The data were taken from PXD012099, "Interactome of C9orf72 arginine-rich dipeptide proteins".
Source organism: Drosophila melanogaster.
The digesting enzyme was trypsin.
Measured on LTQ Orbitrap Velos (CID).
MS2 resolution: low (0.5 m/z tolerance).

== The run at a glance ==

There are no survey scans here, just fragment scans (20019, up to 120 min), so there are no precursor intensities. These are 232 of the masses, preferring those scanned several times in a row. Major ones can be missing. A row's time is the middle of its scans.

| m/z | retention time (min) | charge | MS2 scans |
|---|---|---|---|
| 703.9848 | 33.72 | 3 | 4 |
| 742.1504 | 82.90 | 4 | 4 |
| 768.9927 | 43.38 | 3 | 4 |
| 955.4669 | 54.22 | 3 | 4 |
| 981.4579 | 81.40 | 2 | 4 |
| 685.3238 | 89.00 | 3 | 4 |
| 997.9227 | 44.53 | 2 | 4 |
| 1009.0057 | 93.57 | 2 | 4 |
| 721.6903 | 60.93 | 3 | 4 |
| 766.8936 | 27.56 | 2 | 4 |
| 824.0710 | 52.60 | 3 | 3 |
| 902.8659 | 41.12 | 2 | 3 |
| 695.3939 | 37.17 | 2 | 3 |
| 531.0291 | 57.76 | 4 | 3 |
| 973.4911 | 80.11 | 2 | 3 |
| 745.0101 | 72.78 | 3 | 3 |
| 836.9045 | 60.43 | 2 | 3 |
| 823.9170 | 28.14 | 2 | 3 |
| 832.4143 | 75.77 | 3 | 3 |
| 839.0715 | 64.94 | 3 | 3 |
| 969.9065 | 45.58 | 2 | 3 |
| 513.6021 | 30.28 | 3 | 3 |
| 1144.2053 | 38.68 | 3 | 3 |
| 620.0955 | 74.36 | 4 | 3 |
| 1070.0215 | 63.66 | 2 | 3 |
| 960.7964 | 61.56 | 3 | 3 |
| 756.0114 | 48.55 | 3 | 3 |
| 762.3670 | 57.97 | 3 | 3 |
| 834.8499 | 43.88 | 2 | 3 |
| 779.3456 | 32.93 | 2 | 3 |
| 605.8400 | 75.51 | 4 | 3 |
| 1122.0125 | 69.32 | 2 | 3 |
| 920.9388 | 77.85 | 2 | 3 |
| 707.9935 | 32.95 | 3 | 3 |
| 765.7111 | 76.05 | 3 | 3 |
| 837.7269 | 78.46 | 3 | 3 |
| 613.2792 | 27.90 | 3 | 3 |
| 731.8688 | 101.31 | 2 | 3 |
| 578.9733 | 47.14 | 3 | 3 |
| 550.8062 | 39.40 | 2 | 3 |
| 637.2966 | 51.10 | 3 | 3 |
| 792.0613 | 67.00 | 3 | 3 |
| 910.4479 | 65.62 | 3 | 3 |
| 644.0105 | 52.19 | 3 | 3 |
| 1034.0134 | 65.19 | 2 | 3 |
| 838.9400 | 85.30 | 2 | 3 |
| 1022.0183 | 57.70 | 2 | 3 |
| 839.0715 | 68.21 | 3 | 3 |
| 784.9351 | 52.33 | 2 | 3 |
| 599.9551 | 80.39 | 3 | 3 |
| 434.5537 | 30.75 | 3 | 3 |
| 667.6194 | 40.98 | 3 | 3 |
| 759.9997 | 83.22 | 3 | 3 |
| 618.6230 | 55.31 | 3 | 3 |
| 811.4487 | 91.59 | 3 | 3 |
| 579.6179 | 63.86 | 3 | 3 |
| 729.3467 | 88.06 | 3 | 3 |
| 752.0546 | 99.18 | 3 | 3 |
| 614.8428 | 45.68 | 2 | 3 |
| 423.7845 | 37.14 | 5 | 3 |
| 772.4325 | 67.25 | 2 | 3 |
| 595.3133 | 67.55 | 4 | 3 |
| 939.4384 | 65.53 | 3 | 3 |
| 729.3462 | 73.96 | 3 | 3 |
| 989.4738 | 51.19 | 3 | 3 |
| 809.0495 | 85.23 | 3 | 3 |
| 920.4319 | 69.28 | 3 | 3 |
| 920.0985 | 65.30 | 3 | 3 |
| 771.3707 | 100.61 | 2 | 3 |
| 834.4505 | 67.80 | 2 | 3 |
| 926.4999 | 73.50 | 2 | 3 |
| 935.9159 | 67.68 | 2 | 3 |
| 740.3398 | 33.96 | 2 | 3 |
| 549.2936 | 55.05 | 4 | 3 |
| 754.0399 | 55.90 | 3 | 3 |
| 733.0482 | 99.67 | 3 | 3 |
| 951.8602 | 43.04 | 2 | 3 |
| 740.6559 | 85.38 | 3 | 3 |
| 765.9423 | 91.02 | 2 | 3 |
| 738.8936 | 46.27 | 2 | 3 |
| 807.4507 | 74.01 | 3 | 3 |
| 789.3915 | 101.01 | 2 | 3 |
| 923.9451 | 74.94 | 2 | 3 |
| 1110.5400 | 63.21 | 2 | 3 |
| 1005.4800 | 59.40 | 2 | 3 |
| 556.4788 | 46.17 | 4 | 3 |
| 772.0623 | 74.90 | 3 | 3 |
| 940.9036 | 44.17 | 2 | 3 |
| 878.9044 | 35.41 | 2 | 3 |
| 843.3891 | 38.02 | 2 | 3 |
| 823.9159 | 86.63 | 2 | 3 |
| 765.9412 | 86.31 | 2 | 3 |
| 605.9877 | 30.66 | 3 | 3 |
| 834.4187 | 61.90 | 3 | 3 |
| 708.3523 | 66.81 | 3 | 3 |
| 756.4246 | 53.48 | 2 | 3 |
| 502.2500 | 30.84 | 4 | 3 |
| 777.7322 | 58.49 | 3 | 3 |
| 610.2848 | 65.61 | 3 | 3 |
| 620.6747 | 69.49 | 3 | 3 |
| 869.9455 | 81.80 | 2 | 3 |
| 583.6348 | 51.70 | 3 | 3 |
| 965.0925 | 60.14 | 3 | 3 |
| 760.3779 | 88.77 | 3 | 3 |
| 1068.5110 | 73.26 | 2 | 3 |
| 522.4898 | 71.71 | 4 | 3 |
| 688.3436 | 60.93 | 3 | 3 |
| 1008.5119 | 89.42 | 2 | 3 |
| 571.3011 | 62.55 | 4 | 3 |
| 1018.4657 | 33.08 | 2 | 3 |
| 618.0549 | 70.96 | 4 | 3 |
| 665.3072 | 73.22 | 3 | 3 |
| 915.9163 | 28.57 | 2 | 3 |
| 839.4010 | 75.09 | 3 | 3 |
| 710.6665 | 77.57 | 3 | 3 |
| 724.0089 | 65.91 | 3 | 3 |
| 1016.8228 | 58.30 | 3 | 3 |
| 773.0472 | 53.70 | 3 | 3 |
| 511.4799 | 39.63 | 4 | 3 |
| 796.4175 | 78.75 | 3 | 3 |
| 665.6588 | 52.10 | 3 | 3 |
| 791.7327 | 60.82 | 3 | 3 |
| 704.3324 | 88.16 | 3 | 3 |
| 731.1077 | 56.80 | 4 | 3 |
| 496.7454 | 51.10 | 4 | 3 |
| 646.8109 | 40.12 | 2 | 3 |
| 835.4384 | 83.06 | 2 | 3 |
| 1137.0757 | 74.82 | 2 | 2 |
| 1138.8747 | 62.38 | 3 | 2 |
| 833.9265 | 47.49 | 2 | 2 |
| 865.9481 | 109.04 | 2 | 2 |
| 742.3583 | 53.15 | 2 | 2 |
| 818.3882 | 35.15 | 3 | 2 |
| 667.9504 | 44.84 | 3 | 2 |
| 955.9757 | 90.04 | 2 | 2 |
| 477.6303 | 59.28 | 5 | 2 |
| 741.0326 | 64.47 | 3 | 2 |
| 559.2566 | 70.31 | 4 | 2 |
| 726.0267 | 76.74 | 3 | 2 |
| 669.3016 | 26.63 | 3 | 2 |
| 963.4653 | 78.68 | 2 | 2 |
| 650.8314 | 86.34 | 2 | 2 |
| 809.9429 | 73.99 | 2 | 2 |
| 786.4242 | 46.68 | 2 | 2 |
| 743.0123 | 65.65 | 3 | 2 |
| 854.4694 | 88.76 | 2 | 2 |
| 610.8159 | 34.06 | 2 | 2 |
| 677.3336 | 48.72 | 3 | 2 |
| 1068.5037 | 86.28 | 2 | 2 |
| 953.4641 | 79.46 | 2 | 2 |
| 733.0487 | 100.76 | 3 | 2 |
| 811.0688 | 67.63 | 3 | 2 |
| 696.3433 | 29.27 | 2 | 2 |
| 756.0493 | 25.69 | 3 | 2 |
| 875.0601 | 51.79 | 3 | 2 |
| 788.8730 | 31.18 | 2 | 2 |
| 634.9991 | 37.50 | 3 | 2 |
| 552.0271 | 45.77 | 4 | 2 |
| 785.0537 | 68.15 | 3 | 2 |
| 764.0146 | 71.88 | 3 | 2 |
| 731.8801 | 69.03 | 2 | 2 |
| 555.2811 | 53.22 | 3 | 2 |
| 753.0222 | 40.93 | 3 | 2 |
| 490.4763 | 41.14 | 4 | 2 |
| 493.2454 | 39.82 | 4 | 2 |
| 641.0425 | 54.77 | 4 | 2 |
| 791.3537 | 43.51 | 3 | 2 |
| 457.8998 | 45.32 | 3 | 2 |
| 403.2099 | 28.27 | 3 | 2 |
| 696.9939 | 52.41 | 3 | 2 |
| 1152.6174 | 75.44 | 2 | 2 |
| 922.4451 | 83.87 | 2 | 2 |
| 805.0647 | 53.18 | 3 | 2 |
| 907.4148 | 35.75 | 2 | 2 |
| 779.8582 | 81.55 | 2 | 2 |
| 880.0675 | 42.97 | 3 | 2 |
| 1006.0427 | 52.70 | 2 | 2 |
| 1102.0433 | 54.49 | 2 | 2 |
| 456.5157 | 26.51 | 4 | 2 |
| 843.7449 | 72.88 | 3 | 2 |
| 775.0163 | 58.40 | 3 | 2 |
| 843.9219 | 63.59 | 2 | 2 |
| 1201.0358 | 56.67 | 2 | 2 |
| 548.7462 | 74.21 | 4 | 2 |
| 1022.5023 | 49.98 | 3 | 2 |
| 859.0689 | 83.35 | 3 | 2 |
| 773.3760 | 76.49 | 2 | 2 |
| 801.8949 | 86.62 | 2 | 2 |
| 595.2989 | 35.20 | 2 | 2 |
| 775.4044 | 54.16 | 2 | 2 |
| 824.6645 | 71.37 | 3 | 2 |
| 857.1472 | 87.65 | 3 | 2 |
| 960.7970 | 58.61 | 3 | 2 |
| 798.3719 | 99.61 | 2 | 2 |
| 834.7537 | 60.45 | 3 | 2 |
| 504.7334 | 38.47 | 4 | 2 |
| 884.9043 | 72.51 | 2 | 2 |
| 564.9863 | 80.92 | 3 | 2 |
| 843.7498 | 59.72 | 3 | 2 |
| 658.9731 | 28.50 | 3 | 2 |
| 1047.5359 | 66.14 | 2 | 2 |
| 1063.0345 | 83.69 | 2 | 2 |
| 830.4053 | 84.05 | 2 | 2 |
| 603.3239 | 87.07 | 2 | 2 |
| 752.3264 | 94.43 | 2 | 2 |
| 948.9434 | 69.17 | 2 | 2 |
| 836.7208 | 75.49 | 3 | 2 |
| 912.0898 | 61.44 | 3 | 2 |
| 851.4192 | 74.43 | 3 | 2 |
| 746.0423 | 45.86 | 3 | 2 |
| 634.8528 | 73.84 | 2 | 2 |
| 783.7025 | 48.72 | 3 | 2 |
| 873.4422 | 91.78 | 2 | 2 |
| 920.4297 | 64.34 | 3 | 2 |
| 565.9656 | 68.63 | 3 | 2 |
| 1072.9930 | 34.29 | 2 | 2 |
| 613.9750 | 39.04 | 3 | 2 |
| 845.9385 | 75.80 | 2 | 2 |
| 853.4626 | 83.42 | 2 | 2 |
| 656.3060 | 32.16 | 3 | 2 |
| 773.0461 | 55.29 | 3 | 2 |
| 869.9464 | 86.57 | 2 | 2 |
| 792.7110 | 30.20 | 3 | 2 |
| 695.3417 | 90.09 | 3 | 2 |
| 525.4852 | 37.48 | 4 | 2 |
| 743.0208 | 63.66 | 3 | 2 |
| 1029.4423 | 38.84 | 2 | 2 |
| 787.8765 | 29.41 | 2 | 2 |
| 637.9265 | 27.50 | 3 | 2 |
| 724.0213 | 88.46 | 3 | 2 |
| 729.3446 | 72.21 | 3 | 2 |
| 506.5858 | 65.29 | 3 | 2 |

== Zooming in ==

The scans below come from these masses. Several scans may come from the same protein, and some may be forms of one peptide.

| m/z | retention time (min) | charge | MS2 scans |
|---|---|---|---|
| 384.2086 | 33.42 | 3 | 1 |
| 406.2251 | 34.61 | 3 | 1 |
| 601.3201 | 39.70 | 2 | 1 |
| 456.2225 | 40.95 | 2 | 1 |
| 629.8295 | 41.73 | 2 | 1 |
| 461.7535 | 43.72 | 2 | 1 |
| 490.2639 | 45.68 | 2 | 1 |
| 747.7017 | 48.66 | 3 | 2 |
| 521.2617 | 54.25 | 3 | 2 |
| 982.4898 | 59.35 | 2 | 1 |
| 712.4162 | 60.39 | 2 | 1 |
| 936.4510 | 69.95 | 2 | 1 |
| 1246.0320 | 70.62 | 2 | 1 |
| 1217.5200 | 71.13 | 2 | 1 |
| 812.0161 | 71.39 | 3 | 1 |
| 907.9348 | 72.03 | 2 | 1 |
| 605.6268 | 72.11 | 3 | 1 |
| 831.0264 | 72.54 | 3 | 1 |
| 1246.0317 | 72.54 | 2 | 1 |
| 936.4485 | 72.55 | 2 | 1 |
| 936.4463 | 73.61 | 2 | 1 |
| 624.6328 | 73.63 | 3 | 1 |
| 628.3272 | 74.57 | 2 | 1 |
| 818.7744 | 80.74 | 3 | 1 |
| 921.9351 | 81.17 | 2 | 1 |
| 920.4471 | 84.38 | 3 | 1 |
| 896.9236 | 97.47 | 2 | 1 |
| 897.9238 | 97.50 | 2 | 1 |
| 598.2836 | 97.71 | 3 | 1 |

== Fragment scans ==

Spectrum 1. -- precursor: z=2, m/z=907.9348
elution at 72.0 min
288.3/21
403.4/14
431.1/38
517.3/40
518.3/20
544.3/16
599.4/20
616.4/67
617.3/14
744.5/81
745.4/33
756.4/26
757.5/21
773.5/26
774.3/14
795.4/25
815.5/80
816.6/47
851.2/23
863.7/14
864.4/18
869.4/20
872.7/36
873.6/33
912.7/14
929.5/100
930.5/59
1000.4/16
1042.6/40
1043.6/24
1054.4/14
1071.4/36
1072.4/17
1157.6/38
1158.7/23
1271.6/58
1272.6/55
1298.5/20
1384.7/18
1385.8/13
Ranking: {"DWEINDLNAQVNDLR": "confident"}
Matched peaks: [(929.5, "y8"), (744.5, "y6"), (815.5, "y7"), (616.4, "y5"), (930.5, "y8 isotope"), (1271.6, "y11"), (1272.6, "y11 isotope"), (816.6, "y7 isotope"), (517.3, "y4"), (1042.6, "y9"), (431.1, "b3"), (1157.6, "y10"), (1071.4, "b9"), (745.4, "y6 isotope"), (756.4, "b6-NH3"), (773.5, "b6"), (1043.6, "y9 isotope"), (1158.7, "y10 isotope"), (288.3, "y2"), (599.4, "y5-NH3"), (869.4, "b7-NH3"), (1298.5, "b11"), (1384.7, "y12"), (1072.4, "b9 isotope"), (1000.4, "b8"), (544.3, "b4"), (617.3, "y5 isotope"), (1054.4, "b9-NH3"), (774.3, "b6 isotope"), (403.4, "y3"), (1385.8, "y12 isotope")]

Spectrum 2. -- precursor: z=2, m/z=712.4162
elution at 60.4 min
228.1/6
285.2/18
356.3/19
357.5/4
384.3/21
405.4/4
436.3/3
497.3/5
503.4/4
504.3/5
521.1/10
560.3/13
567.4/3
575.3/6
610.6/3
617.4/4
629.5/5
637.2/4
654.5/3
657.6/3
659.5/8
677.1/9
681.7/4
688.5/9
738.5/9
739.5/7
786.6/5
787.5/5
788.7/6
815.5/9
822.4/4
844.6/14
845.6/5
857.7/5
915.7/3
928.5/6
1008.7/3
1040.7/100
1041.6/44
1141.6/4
Ranking: {"[Carbamidomethyl]-LGGVPVGVIAVETR": "leaning"}
Matched peaks: [(1040.7, "y10"), (1041.6, "y10 isotope"), (384.3, "b4"), (356.3, "a4"), (285.2, "b3"), (844.6, "y8"), (521.1, "y10++"), (688.5, "y6"), (575.3, "y5"), (228.1, "b2"), (845.6, "y8 isotope"), (504.3, "y4"), (405.4, "y3")]

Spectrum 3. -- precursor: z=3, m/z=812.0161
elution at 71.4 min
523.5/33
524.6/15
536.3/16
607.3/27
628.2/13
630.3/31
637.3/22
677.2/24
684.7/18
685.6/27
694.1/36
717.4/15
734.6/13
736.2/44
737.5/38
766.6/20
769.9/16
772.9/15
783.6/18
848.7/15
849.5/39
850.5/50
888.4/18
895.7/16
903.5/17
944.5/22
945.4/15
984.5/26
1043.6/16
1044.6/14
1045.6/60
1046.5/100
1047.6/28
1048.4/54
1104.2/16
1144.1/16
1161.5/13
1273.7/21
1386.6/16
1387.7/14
Ranking: {"NLSDASEGELQEIC[Carbamidomethyl]EEYYER": "fairly confident"}
Matched peaks: [(1048.4, "y7"), (850.5, "y13-H2O++"), (694.1, "b13++"), (630.3, "y4"), (984.5, "b17++"), (637.3, "b12++"), (1273.7, "b12"), (766.6, "y11++"), (888.4, "y6"), (1104.2, "y18++"), (1386.6, "b13"), (717.4, "b7"), (1387.7, "b13 isotope"), (1161.5, "y8")]

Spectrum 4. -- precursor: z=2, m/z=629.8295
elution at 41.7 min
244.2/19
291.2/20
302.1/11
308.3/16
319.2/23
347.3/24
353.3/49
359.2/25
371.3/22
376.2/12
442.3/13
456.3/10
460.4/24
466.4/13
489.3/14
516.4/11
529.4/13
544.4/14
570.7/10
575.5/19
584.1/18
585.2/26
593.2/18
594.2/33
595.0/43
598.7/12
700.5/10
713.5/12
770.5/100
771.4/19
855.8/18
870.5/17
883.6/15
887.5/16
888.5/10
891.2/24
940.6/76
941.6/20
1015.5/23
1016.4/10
Ranking: {"[Carbamidomethyl]-NFGIGQNVQPK": "leaning"}
Matched peaks: [(770.5, "y7"), (940.6, "y9"), (359.2, "b3-NH3"), (1015.5, "b9"), (319.2, "b2"), (941.6, "y9 isotope"), (291.2, "a2"), (244.2, "y2"), (771.4, "y7 isotope"), (870.5, "b8-NH3"), (887.5, "b8"), (883.6, "y8"), (489.3, "b4"), (544.4, "y10++"), (442.3, "y8++"), (376.2, "b3"), (713.5, "y6"), (302.1, "b2-NH3"), (1016.4, "b9 isotope"), (888.5, "b8 isotope")]

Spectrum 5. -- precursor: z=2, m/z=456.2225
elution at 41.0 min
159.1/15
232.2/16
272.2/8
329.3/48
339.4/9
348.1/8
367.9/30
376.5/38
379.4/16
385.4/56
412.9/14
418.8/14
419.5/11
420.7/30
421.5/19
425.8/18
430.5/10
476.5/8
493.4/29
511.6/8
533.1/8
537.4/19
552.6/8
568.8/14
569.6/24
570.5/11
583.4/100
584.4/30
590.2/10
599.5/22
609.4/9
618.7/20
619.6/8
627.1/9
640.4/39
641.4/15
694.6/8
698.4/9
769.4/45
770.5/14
Ranking: unknown

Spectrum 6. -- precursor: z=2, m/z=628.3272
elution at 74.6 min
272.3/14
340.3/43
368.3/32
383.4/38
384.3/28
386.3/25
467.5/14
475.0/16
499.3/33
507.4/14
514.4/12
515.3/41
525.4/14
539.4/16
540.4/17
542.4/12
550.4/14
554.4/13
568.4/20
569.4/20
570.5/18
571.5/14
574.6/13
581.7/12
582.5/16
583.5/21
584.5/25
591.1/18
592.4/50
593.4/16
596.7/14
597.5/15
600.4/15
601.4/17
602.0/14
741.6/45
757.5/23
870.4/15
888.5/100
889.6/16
Ranking: {"[Carbamidomethyl]-YFFLELNPR": "leaning"}
Matched peaks: [(888.5, "y7"), (741.6, "y6"), (340.3, "a2"), (515.3, "b3"), (499.3, "y4"), (368.3, "b2"), (386.3, "y3"), (757.5, "b5"), (889.6, "y7 isotope"), (600.4, "a4"), (272.3, "y2")]

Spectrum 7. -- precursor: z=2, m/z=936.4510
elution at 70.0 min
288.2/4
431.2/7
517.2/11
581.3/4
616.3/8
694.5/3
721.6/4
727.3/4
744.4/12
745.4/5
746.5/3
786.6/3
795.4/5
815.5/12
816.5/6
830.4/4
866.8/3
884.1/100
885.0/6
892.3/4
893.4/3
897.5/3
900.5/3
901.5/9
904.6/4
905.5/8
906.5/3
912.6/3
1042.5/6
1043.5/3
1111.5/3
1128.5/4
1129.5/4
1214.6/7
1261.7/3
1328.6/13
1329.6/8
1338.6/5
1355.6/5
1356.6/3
Against scan 1, the neutral mass is about 57.03 Da heavier. Shared peaks include that scan's b3, y2, y4, y5, y6, y7 and y9. Moved by the same mass: that scan's b6 to 830.4, b9 to 1128.5, b11 to 1355.6, y10 to 1214.6, y11 to 1328.6.
Ranking: {"DWEIND[Carbamidomethyl]LNAQVNDLR": "fairly confident"}
Matched peaks: [(1328.6, "y11"), (744.4, "y6"), (815.5, "y7"), (517.2, "y4"), (616.3, "y5"), (1329.6, "y11 isotope"), (1214.6, "y10"), (431.2, "b3"), (816.5, "y7 isotope"), (1042.5, "y9"), (745.4, "y6 isotope"), (1338.6, "b11-NH3"), (1355.6, "b11"), (727.3, "y6-NH3"), (288.2, "y2"), (1128.5, "b9"), (830.4, "b6"), (1043.5, "y9 isotope"), (1356.6, "b11 isotope"), (1111.5, "b9-NH3")]

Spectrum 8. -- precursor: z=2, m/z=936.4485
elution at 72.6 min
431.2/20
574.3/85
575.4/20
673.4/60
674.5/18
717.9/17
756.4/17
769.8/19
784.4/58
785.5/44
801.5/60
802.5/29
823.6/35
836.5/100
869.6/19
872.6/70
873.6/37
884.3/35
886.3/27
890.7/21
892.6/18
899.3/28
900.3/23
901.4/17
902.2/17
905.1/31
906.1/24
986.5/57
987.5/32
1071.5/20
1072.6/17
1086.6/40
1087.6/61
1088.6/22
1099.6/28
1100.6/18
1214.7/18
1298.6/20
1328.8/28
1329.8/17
Same precursor as scan 7, but 3 min later. A modification may sit on another residue here, which would move the fragments between the two sites. Recurring here: that scan's b3, y10 and y11.
Ranking: {"DWEINDLNAQVND[Carbamidomethyl]LR": "leaning"}
Matched peaks: [(574.3, "y4"), (872.6, "y7"), (801.5, "y6"), (673.4, "y5"), (986.5, "y8"), (873.6, "y7 isotope"), (987.5, "y8 isotope"), (802.5, "y6 isotope"), (1328.8, "y11"), (1099.6, "y9"), (1071.5, "b9"), (1298.6, "b11"), (431.2, "b3"), (575.4, "y4 isotope"), (1214.7, "y10"), (674.5, "y5 isotope"), (1100.6, "y9 isotope"), (756.4, "b6-NH3"), (1072.6, "b9 isotope"), (1329.8, "y11 isotope")]

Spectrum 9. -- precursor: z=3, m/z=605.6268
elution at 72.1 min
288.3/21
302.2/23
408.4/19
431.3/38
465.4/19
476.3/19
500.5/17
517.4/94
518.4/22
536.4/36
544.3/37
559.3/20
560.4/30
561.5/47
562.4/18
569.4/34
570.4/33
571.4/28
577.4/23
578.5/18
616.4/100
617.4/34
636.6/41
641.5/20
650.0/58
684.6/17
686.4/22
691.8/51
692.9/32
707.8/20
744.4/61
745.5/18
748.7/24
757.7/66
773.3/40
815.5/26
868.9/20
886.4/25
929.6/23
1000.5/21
Same neutral mass as scan 1, at another charge and at about the same time. Recurring here: scan 1's b6, b8, y2, y4, y5, y6, y7 and y8.
Ranking: {"DWEINDLNAQVNDLR": "confident"}
Matched peaks: [(616.4, "y5"), (517.4, "y4"), (757.7, "y13++"), (744.4, "y6"), (650.0, "b11++"), (636.6, "y11++"), (773.3, "b6"), (431.3, "b3"), (544.3, "b4"), (536.4, "b9++"), (617.4, "y5 isotope"), (815.5, "y7"), (886.4, "b7"), (302.2, "b2"), (929.6, "y8"), (518.4, "y4 isotope"), (288.3, "y2"), (1000.5, "b8"), (465.4, "y8++"), (408.4, "y7++"), (745.5, "y6 isotope")]

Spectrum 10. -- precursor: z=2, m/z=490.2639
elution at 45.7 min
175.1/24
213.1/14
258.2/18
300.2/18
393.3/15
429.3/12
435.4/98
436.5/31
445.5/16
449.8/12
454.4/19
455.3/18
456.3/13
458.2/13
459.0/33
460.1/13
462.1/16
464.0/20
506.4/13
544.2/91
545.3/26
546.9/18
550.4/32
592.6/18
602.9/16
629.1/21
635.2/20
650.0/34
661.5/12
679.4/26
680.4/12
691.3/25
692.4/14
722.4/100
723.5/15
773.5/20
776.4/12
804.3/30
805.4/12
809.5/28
Ranking: {"[Carbamidomethyl]-ISSELFAR": "fairly confident"}
Matched peaks: [(722.4, "y6"), (809.5, "y7"), (175.1, "y1"), (258.2, "b2"), (393.3, "y3"), (723.5, "y6 isotope"), (506.4, "y4")]

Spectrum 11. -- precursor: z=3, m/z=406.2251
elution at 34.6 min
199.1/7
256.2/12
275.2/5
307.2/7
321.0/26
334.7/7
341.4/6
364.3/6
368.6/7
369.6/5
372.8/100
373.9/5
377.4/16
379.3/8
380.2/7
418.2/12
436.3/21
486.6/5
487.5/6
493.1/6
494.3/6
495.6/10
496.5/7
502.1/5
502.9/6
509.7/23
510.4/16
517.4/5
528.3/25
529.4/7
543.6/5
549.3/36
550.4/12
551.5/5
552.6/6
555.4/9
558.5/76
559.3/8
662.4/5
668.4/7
Ranking: {"TPDKILIEC[Carbamidomethyl]K": "confident"}
Matched peaks: [(372.8, "y9+++"), (558.5, "y9++"), (549.3, "y4"), (509.7, "y8++"), (436.3, "y3"), (418.2, "y3-H2O"), (550.4, "y4 isotope"), (555.4, "b5"), (199.1, "b2"), (668.4, "b6"), (307.2, "y2"), (662.4, "y5"), (275.2, "y4++")]

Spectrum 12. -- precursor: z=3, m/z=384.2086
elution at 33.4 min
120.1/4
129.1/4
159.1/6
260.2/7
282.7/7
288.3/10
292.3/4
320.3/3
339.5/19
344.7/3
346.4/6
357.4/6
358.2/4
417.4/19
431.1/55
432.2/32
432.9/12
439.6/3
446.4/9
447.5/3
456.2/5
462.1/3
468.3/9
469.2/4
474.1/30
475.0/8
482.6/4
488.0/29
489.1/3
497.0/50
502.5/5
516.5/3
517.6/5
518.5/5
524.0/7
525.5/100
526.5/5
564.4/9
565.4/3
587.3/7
Ranking: {"TGEADIFAAKK": "confident"}
Matched peaks: [(525.5, "y10++"), (497.0, "y9++"), (474.1, "b5"), (488.0, "y9-H2O++"), (339.5, "y6++"), (417.4, "y4"), (288.3, "b3"), (564.4, "y5"), (475.0, "b5 isotope"), (587.3, "b6"), (260.2, "a3"), (346.4, "y3"), (159.1, "b2"), (120.1, "F immonium"), (565.4, "y5 isotope")]

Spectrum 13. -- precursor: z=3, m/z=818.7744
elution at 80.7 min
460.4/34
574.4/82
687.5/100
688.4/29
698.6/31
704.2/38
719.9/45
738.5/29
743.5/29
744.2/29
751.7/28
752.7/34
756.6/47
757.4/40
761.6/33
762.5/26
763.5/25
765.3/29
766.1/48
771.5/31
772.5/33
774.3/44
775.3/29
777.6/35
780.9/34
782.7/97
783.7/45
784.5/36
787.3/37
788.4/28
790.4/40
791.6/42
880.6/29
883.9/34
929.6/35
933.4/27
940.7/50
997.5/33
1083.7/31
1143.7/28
Ranking: {"GQIQAANTLTNVVDVELINDGIR isolated at M+1": "fairly confident"}
Matched peaks: [(687.5, "y6"), (574.4, "y5"), (940.7, "b18++"), (929.6, "y8"), (883.9, "b17++"), (460.4, "y4"), (997.5, "b19++"), (1083.7, "b21++"), (688.4, "y6 isotope"), (1143.7, "y10")]

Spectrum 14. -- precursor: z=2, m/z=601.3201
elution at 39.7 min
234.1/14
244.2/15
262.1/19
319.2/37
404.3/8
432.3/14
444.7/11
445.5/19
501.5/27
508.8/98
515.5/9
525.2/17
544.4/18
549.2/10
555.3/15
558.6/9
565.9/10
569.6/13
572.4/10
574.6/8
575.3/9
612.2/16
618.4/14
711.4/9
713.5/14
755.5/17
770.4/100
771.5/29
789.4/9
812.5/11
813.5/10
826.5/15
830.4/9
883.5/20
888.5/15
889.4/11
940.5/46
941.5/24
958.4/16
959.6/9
Ranking: {"NFGIGQNVQPK": "confident"}
Matched peaks: [(770.4, "y7"), (940.5, "y9"), (319.2, "b3"), (771.5, "y7 isotope"), (883.5, "y8"), (262.1, "b2"), (544.4, "y10++"), (958.4, "b9"), (244.2, "y2"), (432.3, "b4"), (713.5, "y6"), (234.1, "a2"), (812.5, "b8-H2O"), (959.6, "b9 isotope"), (830.4, "b8"), (404.3, "a4")]

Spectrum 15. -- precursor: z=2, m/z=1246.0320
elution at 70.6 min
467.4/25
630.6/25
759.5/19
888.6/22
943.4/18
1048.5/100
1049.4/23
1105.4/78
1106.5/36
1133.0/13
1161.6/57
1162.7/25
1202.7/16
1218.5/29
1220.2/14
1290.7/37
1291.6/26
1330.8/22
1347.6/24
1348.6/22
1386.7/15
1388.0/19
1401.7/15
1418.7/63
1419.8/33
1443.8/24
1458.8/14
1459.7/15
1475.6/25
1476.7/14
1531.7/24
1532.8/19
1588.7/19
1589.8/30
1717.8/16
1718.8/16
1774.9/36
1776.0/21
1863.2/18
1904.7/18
Ranking: {"NLSDASEGE[Carbamidomethyl]LQEIC[Carbamidomethyl]EEYYER": "tentative", "NLSDASEGELQE[Carbamidomethyl]IC[Carbamidomethyl]EEYYER": "doubtful", "NLSDASE[Carbamidomethyl]GELQEIC[Carbamidomethyl]EEYYER": "doubtful", "NLSD[Carbamidomethyl]ASEGELQEIC[Carbamidomethyl]EEYYER": "doubtful"}
Too few site-determining ions to place the modification firmly.
Matched peaks, assuming the first: [(1048.5, "y7"), (1418.7, "y10"), (1161.6, "y8"), (1290.7, "y9"), (1774.9, "y13"), (1419.8, "y10 isotope"), (1291.6, "y9 isotope"), (630.6, "y4"), (1162.7, "y8 isotope"), (467.4, "y3"), (1531.7, "y11"), (1443.8, "b13"), (1049.4, "y7 isotope"), (1330.8, "b12"), (888.6, "y6"), (1776.0, "y13 isotope"), (759.5, "y5"), (1532.8, "y11 isotope"), (943.4, "b9-NH3"), (1717.8, "y12"), (1718.8, "y12 isotope"), (1401.7, "y10-NH3")]

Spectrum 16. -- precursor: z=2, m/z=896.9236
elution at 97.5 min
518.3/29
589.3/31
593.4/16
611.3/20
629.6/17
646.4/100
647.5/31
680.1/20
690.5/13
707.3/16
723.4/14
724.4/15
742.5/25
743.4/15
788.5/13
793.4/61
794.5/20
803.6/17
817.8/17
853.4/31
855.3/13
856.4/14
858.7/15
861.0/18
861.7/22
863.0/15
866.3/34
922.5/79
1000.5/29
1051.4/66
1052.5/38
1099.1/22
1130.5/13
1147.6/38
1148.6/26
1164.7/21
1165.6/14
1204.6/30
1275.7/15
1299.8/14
Ranking: {"DALTDLLEEFGANDGGR": "confident"}
Matched peaks: [(646.4, "y7"), (922.5, "y9"), (1051.4, "y10"), (793.4, "y8"), (1052.5, "y10 isotope"), (1147.6, "b10"), (589.3, "y6"), (647.5, "y7 isotope"), (853.4, "b8-H2O"), (1204.6, "b11"), (1000.5, "b9"), (518.3, "y5"), (1148.6, "b10 isotope"), (742.5, "b7"), (1164.7, "y11"), (794.5, "y8 isotope"), (611.3, "b6-H2O"), (1275.7, "b12"), (743.4, "b7 isotope"), (724.4, "b7-H2O"), (1165.6, "y11 isotope")]

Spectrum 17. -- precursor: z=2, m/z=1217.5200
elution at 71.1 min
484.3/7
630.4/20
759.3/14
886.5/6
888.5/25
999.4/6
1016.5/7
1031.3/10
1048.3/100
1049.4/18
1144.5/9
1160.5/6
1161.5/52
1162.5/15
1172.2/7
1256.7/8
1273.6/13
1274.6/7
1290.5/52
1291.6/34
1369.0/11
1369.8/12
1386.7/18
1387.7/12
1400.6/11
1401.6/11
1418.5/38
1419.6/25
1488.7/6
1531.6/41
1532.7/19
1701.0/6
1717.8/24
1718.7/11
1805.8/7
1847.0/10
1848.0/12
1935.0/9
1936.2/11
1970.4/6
Same neutral mass as scan 3, at another charge and at about the same time. Recurring here: that scan's b12, b13, y4, y6, y7 and y8.
Ranking: {"NLSDASEGELQEIC[Carbamidomethyl]EEYYER": "confident"}
Matched peaks: [(1048.3, "y7"), (1161.5, "y8"), (1290.5, "y9"), (1531.6, "y11"), (1418.5, "y10"), (1291.6, "y9 isotope"), (1419.6, "y10 isotope"), (888.5, "y6"), (1717.8, "y13"), (630.4, "y4"), (1532.7, "y11 isotope"), (1049.4, "y7 isotope"), (1386.7, "b13"), (1162.5, "y8 isotope"), (759.3, "y5"), (1273.6, "b12"), (1387.7, "b13 isotope"), (1369.8, "b13-NH3"), (1848.0, "y14 isotope"), (1401.6, "y10-NH3"), (1400.6, "y10-H2O"), (1718.7, "y13 isotope"), (1847.0, "y14"), (1031.3, "y7-NH3"), (1144.5, "b11"), (1256.7, "b12-NH3"), (1016.5, "b10"), (484.3, "b5-NH3"), (1274.6, "b12 isotope"), (999.4, "b10-NH3"), (1701.0, "y13-NH3"), (1160.5, "y19++"), (886.5, "b9-NH3")]

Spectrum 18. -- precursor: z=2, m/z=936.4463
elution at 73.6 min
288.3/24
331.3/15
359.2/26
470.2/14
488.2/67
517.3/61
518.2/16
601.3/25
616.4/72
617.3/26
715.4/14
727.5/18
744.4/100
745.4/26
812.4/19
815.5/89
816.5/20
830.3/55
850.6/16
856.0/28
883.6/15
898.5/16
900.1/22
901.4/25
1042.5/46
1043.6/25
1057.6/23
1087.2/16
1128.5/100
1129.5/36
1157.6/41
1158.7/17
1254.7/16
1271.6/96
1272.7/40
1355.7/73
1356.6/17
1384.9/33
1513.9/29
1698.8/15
Same precursor as scan 7, but 4 min later. A modification may sit on another residue here, which would move the fragments between the two sites. Shared peaks include that scan's b9, b11, y2, y4, y5, y6, y7 and y9.
Ranking: {"[Carbamidomethyl]-DWEINDLNAQVNDLR": "leaning", "D[Carbamidomethyl]WEINDLNAQVNDLR": "doubtful"}
Too few site-determining ions to place the modification firmly.
Matched peaks, assuming the first: [(1128.5, "b9"), (744.4, "y6"), (1271.6, "y11"), (815.5, "y7"), (1355.7, "b11"), (616.4, "y5"), (488.2, "b3"), (517.3, "y4"), (830.3, "b6"), (1042.5, "y9"), (1157.6, "y10"), (1272.7, "y11 isotope"), (1129.5, "b9 isotope"), (1384.9, "y12"), (1513.9, "y13"), (617.3, "y5 isotope"), (745.4, "y6 isotope"), (359.2, "b2"), (601.3, "b4"), (1043.6, "y9 isotope"), (288.3, "y2"), (1057.6, "b8"), (816.5, "y7 isotope"), (812.4, "b6-H2O"), (727.5, "y6-NH3"), (1158.7, "y10 isotope"), (1356.6, "b11 isotope"), (518.2, "y4 isotope"), (850.6, "y14++"), (1254.7, "y11-NH3"), (331.3, "a2"), (470.2, "b3-H2O"), (715.4, "b5")]

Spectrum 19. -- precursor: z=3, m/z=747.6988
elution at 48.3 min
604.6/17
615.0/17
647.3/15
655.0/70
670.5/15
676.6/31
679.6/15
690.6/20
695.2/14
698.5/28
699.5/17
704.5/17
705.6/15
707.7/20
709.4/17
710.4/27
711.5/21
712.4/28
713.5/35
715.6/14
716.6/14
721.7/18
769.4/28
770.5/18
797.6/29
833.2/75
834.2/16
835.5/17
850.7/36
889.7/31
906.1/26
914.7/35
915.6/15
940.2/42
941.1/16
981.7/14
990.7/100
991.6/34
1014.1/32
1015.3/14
Ranking: {"TC[Carbamidomethyl]TTLALTTVDNND[Carbamidomethyl]KANFGK": "doubtful", "TC[Carbamidomethyl]TTLALTTVD[Carbamidomethyl]NNDKANFGK": "doubtful"}
Too few site-determining ions to place the modification firmly.
Matched peaks, assuming the first: [(990.7, "y18++"), (833.2, "y15++"), (940.2, "y17++"), (889.7, "y16++"), (797.6, "y14++"), (690.6, "y12++"), (647.3, "y6-NH3")]

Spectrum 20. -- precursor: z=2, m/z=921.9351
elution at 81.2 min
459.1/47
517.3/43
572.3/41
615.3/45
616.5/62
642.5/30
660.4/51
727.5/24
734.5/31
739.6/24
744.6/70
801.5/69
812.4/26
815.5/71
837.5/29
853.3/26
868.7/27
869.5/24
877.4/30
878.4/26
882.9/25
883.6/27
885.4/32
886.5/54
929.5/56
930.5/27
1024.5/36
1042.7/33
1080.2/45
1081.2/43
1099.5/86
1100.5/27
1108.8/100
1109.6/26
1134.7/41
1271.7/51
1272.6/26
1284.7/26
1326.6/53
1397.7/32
Compared with scan 9, this peptide measures about 28.00 Da heavier. The peaks in common include scan 9's y4, y5, y6, y7 and y8. Shifted by that mass: scan 9's b3 to 459.1, b4 to 572.3, b6 to 801.5.
Ranking: {"[Formyl]-DWEINDLNAQVNDLR": "fairly confident"}
Matched peaks: [(1099.5, "b9"), (815.5, "y7"), (744.6, "y6"), (801.5, "b6"), (616.5, "y5"), (929.5, "y8"), (1326.6, "b11"), (1271.7, "y11"), (459.1, "b3"), (517.3, "y4"), (572.3, "b4"), (1042.7, "y9"), (930.5, "y8 isotope"), (1100.5, "b9 isotope"), (1272.6, "y11 isotope")]

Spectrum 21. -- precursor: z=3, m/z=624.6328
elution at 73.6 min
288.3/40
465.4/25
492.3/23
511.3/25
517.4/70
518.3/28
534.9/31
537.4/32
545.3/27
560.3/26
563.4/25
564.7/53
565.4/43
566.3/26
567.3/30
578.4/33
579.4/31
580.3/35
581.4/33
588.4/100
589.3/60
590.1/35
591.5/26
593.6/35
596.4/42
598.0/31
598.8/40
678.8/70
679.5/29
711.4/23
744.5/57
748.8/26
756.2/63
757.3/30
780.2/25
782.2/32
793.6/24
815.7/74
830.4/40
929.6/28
Ranking: {"[Carbamidomethyl]-DWEINDLNAQVNDLR": "doubtful", "D[Carbamidomethyl]WEINDLNAQVNDLR": "doubtful", "DWE[Carbamidomethyl]INDLNAQVNDLR": "doubtful"}
Too few site-determining ions to place the modification firmly.
Matched peaks, assuming the first: [(517.4, "y4"), (678.8, "b11++"), (744.5, "y6"), (564.7, "b9++"), (830.4, "b6"), (288.3, "y2"), (518.3, "y4 isotope"), (929.6, "y8"), (465.4, "y8++")]

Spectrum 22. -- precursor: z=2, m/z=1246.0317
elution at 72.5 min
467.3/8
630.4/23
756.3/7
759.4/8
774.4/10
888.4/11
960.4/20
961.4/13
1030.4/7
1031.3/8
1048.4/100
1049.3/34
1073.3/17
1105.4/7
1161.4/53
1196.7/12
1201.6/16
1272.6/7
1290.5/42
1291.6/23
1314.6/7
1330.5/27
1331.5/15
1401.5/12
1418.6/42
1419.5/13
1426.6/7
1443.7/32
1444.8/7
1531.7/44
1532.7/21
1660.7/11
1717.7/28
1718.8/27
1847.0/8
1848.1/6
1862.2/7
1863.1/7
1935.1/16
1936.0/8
Ranking: {"[Carbamidomethyl]-NLSDASEGELQEIC[Carbamidomethyl]EEYYER": "tentative", "NLSD[Carbamidomethyl]ASEGELQEIC[Carbamidomethyl]EEYYER": "doubtful", "NLSDASE[Carbamidomethyl]GELQEIC[Carbamidomethyl]EEYYER": "doubtful"}
Too few site-determining ions to place the modification firmly.
Matched peaks, assuming the first: [(1048.4, "y7"), (1161.4, "y8"), (1531.7, "y11"), (1418.6, "y10"), (1290.5, "y9"), (1049.3, "y7 isotope"), (1443.7, "b13"), (1717.7, "y13"), (1330.5, "b12"), (1718.8, "y13 isotope"), (1291.6, "y9 isotope"), (630.4, "y4"), (1532.7, "y11 isotope"), (960.4, "b9"), (1073.3, "b10"), (1201.6, "b11"), (1331.5, "b12 isotope"), (1419.5, "y10 isotope"), (961.4, "b9 isotope"), (1401.5, "y10-NH3"), (888.4, "y6"), (1660.7, "y12"), (774.4, "b7"), (759.4, "y5"), (467.3, "y3"), (1031.3, "y7-NH3"), (756.3, "b7-H2O"), (1272.6, "y9-H2O"), (1030.4, "y7-H2O"), (1444.8, "b13 isotope"), (1426.6, "b13-NH3")]

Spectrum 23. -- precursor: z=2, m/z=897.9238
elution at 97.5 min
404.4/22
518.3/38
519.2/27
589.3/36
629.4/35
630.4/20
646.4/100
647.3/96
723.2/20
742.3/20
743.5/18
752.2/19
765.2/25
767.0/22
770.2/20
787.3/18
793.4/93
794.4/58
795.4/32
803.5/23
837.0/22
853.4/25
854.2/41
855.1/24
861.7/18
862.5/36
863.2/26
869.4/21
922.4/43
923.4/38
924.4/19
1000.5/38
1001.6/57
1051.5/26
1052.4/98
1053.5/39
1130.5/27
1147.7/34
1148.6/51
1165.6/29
Ranking: {"DALTDLLEEFGANDGGR isolated at M+2": "confident"}
Matched peaks: [(646.4, "y7"), (793.4, "y8"), (794.4, "y8 isotope"), (922.4, "y9"), (1000.5, "b9"), (518.3, "y5"), (589.3, "y6"), (629.4, "b6"), (1147.7, "b10"), (1051.5, "y10"), (853.4, "b8-H2O"), (404.4, "y4"), (742.3, "b7")]

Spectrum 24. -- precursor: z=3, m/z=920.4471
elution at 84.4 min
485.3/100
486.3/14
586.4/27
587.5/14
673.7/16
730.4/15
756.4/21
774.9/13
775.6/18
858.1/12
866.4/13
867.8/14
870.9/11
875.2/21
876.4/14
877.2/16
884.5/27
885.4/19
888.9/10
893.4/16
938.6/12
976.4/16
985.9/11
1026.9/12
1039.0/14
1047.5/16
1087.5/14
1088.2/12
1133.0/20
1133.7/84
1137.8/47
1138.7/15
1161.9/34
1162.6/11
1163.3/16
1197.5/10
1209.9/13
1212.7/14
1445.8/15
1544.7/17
Ranking: {"M[Oxidation]LEDC[Carbamidomethyl]PDVALDAVVGLC[Carbamidomethyl]QGLTPVNR isolated at M+1": "fairly confident"}
Matched peaks: [(485.3, "y4"), (1137.8, "b21++"), (586.4, "y5"), (884.5, "y8"), (756.4, "y7"), (885.4, "y8 isotope"), (1544.7, "b14"), (1047.5, "b9 or y20++"), (976.4, "b8"), (877.2, "b7"), (673.7, "b12++"), (1445.8, "b13"), (587.5, "y5 isotope"), (1087.5, "b20++"), (486.3, "y4 isotope"), (858.1, "b16++")]

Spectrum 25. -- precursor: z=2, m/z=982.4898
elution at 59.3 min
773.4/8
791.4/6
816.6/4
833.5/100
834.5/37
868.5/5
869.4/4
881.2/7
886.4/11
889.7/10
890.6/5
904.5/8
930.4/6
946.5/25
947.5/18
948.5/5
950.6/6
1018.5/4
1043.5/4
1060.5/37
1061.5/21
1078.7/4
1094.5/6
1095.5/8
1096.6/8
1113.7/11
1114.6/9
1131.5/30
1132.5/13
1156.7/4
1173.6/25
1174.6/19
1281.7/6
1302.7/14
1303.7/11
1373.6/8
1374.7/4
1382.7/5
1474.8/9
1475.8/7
Ranking: {"SSDSITAEINLPTSSNSLK": "fairly confident"}
Matched peaks: [(833.5, "y8"), (1060.5, "y10"), (834.5, "y8 isotope"), (1131.5, "b11"), (946.5, "y9"), (1173.6, "y11"), (1061.5, "y10 isotope"), (1174.6, "y11 isotope"), (947.5, "y9 isotope"), (1302.7, "y12"), (1132.5, "b11 isotope"), (1303.7, "y12 isotope"), (1113.7, "b11-H2O"), (886.4, "b9-H2O"), (1474.8, "y14"), (1114.6, "b11-H2O isotope"), (773.4, "b8-H2O"), (1373.6, "y13"), (904.5, "b9"), (791.4, "b8"), (1018.5, "b10"), (1043.5, "y10-NH3"), (1374.7, "y13 isotope")]

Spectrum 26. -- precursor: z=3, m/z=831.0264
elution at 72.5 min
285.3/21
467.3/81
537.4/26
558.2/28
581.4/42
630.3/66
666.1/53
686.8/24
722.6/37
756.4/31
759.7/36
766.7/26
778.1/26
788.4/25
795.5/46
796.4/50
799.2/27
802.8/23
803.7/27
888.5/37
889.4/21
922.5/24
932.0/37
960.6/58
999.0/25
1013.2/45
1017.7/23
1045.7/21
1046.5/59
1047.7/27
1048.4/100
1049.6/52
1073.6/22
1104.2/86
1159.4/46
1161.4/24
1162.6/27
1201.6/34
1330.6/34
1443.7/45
Ranking: {"[Carbamidomethyl]-NLSDASEGELQEIC[Carbamidomethyl]EEYYER": "tentative", "NLSD[Carbamidomethyl]ASEGELQEIC[Carbamidomethyl]EEYYER": "doubtful"}
Too few site-determining ions to place the modification firmly.
Matched peaks, assuming the first: [(1048.4, "y7"), (1104.2, "y18++"), (467.3, "y3"), (630.3, "y4"), (960.6, "b9"), (666.1, "b12++"), (1049.6, "y7 isotope"), (1159.4, "b19++"), (1443.7, "b13"), (1013.2, "b17++"), (581.4, "y8++"), (722.6, "b13++"), (888.5, "y6"), (1330.6, "b12"), (1201.6, "b11"), (558.2, "b5"), (537.4, "b10++"), (766.7, "y11++"), (1161.4, "y8"), (922.5, "b16-H2O++"), (802.8, "b14++"), (1073.6, "b10"), (889.4, "y6 isotope"), (285.3, "b2")]

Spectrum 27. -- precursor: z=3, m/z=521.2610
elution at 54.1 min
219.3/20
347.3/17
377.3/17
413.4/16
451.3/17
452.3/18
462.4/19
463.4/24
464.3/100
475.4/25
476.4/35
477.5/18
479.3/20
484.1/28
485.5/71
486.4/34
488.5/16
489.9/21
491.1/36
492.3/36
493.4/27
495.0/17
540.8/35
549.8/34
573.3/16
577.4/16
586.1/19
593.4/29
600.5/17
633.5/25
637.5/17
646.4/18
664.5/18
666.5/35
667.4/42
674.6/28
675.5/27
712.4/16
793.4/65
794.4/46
Ranking: {"VLEAVEAADSISDSR": "confident"}
Matched peaks: [(464.3, "y4"), (540.8, "b11-H2O++"), (549.8, "b11++"), (593.4, "b12++"), (664.5, "y6"), (377.3, "y3"), (712.4, "b7"), (413.4, "b4"), (577.4, "y5")]

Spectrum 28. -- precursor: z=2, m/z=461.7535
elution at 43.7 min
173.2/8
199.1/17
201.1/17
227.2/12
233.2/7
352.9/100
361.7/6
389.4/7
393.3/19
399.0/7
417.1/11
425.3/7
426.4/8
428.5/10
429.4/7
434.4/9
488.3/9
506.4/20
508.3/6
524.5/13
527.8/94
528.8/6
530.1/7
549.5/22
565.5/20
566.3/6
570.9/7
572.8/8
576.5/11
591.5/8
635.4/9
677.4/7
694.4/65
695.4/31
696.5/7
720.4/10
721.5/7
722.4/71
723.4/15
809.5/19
Relative to scan 10, this peptide measures about 57.02 Da lighter. Recurring here: scan 10's y3, y4, y6 and y7. Moved by the same mass: that scan's b2 to 201.1.
Ranking: {"ISSELFAR": "confident"}
Matched peaks: [(352.9, "y6-H2O++"), (722.4, "y6"), (506.4, "y4"), (809.5, "y7"), (393.3, "y3"), (201.1, "b2"), (723.4, "y6 isotope"), (488.3, "y4-H2O"), (635.4, "y5"), (173.2, "a2"), (677.4, "b6"), (361.7, "y6++")]

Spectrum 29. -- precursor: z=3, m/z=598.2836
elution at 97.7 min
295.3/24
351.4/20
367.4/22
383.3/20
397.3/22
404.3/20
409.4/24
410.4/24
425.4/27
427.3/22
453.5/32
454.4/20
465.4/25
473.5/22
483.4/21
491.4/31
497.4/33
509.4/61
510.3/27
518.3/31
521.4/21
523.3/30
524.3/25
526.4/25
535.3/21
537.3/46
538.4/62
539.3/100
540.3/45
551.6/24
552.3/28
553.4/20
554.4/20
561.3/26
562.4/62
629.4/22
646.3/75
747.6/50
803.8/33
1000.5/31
The same neutral mass as scan 16, in a different charge state and at about the same time. The peaks in common include that scan's b9, y5 and y7.
Ranking: {"DALTDLLEEFGANDGGR": "confident"}
Matched peaks: [(646.3, "y7"), (747.6, "y14++"), (803.8, "y15++"), (518.3, "y5"), (1000.5, "b9"), (526.4, "y10++"), (295.3, "y6++"), (397.3, "y8++"), (427.3, "b8-H2O++"), (404.3, "y4"), (383.3, "b4-H2O")]

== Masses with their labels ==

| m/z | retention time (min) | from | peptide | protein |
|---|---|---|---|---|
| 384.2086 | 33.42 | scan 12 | TGEADIFAAKK | RpL6 |
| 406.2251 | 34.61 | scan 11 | TPDKILIEC[Carbamidomethyl]K | Acc |
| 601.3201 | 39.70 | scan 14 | NFGIGQNVQPK | RpL7A |
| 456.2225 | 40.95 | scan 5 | unknown | - |
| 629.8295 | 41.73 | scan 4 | [Carbamidomethyl]-NFGIGQNVQPK (uncertain) | RpL7A, if the peptide is right |
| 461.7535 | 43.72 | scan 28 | ISSELFAR | Acc |
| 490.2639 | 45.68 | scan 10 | [Carbamidomethyl]-ISSELFAR | Acc |
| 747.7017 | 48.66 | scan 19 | TC[Carbamidomethyl]TTLALTTVDNND[Carbamidomethyl]KANFGK (only a guess) | RpL7A, if the peptide is right |
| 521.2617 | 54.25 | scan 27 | VLEAVEAADSISDSR | Acc |
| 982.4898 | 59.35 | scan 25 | SSDSITAEINLPTSSNSLK | Pur-alpha |
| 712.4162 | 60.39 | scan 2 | [Carbamidomethyl]-LGGVPVGVIAVETR (uncertain) | Acc, if the peptide is right |
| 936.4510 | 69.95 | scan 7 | DWEIND[Carbamidomethyl]LNAQVNDLR | wupA |
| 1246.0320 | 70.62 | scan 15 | NLSDASEGE[Carbamidomethyl]LQEIC[Carbamidomethyl]EEYYER (only a guess) | wupA, if the peptide is right |
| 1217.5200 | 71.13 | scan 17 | NLSDASEGELQEIC[Carbamidomethyl]EEYYER | wupA |
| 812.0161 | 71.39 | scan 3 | NLSDASEGELQEIC[Carbamidomethyl]EEYYER | wupA |
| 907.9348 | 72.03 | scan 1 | DWEINDLNAQVNDLR | wupA |
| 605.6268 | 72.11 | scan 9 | DWEINDLNAQVNDLR | wupA |
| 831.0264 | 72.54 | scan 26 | [Carbamidomethyl]-NLSDASEGELQEIC[Carbamidomethyl]EEYYER (only a guess) | wupA, if the peptide is right |
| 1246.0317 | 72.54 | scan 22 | [Carbamidomethyl]-NLSDASEGELQEIC[Carbamidomethyl]EEYYER (only a guess) | wupA, if the peptide is right |
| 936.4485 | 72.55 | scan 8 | DWEINDLNAQVND[Carbamidomethyl]LR (uncertain) | wupA, if the peptide is right |
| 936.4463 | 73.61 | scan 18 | [Carbamidomethyl]-DWEINDLNAQVNDLR (site uncertain) | wupA |
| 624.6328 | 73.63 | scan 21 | [Carbamidomethyl]-DWEINDLNAQVNDLR (only a guess) | wupA, if the peptide is right |
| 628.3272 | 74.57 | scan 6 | [Carbamidomethyl]-YFFLELNPR (uncertain) | Acc, if the peptide is right |
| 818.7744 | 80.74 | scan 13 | GQIQAANTLTNVVDVELINDGIR isolated at M+1 | Acc |
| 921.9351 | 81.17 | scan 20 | [Formyl]-DWEINDLNAQVNDLR | wupA |
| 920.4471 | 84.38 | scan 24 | M[Oxidation]LEDC[Carbamidomethyl]PDVALDAVVGLC[Carbamidomethyl]QGLTPVNR isolated at M+1 | Acc |
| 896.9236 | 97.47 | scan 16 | DALTDLLEEFGANDGGR | Pur-alpha |
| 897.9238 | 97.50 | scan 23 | DALTDLLEEFGANDGGR isolated at M+2 | Pur-alpha |
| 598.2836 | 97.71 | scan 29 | DALTDLLEEFGANDGGR | Pur-alpha |

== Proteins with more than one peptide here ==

- Scans 1, 3, 7, 9, 17, 18 and 20: 2 peptides of Troponin I (wupA, P36188). These scans cover residues 144-163 and 182-196 of its 269 residues. Scans 8, 15, 21, 22 and 26 may belong here too.
- Scans 10, 11, 13, 24, 27 and 28: 5 peptides of Acetyl-CoA carboxylase, isoform A (Acc, A1Z784). These scans cover residues 418-425, 795-817, 1389-1403, 1758-1767 and 2436-2460 of its 2482 residues. Scans 2 and 6 may belong here too.
- Scans 16, 23, 25 and 29: 2 peptides of Purine-rich binding protein-alpha, isoform B (Pur-alpha, Q9V4D9). These scans cover residues 173-189 and 257-275 of its 275 residues.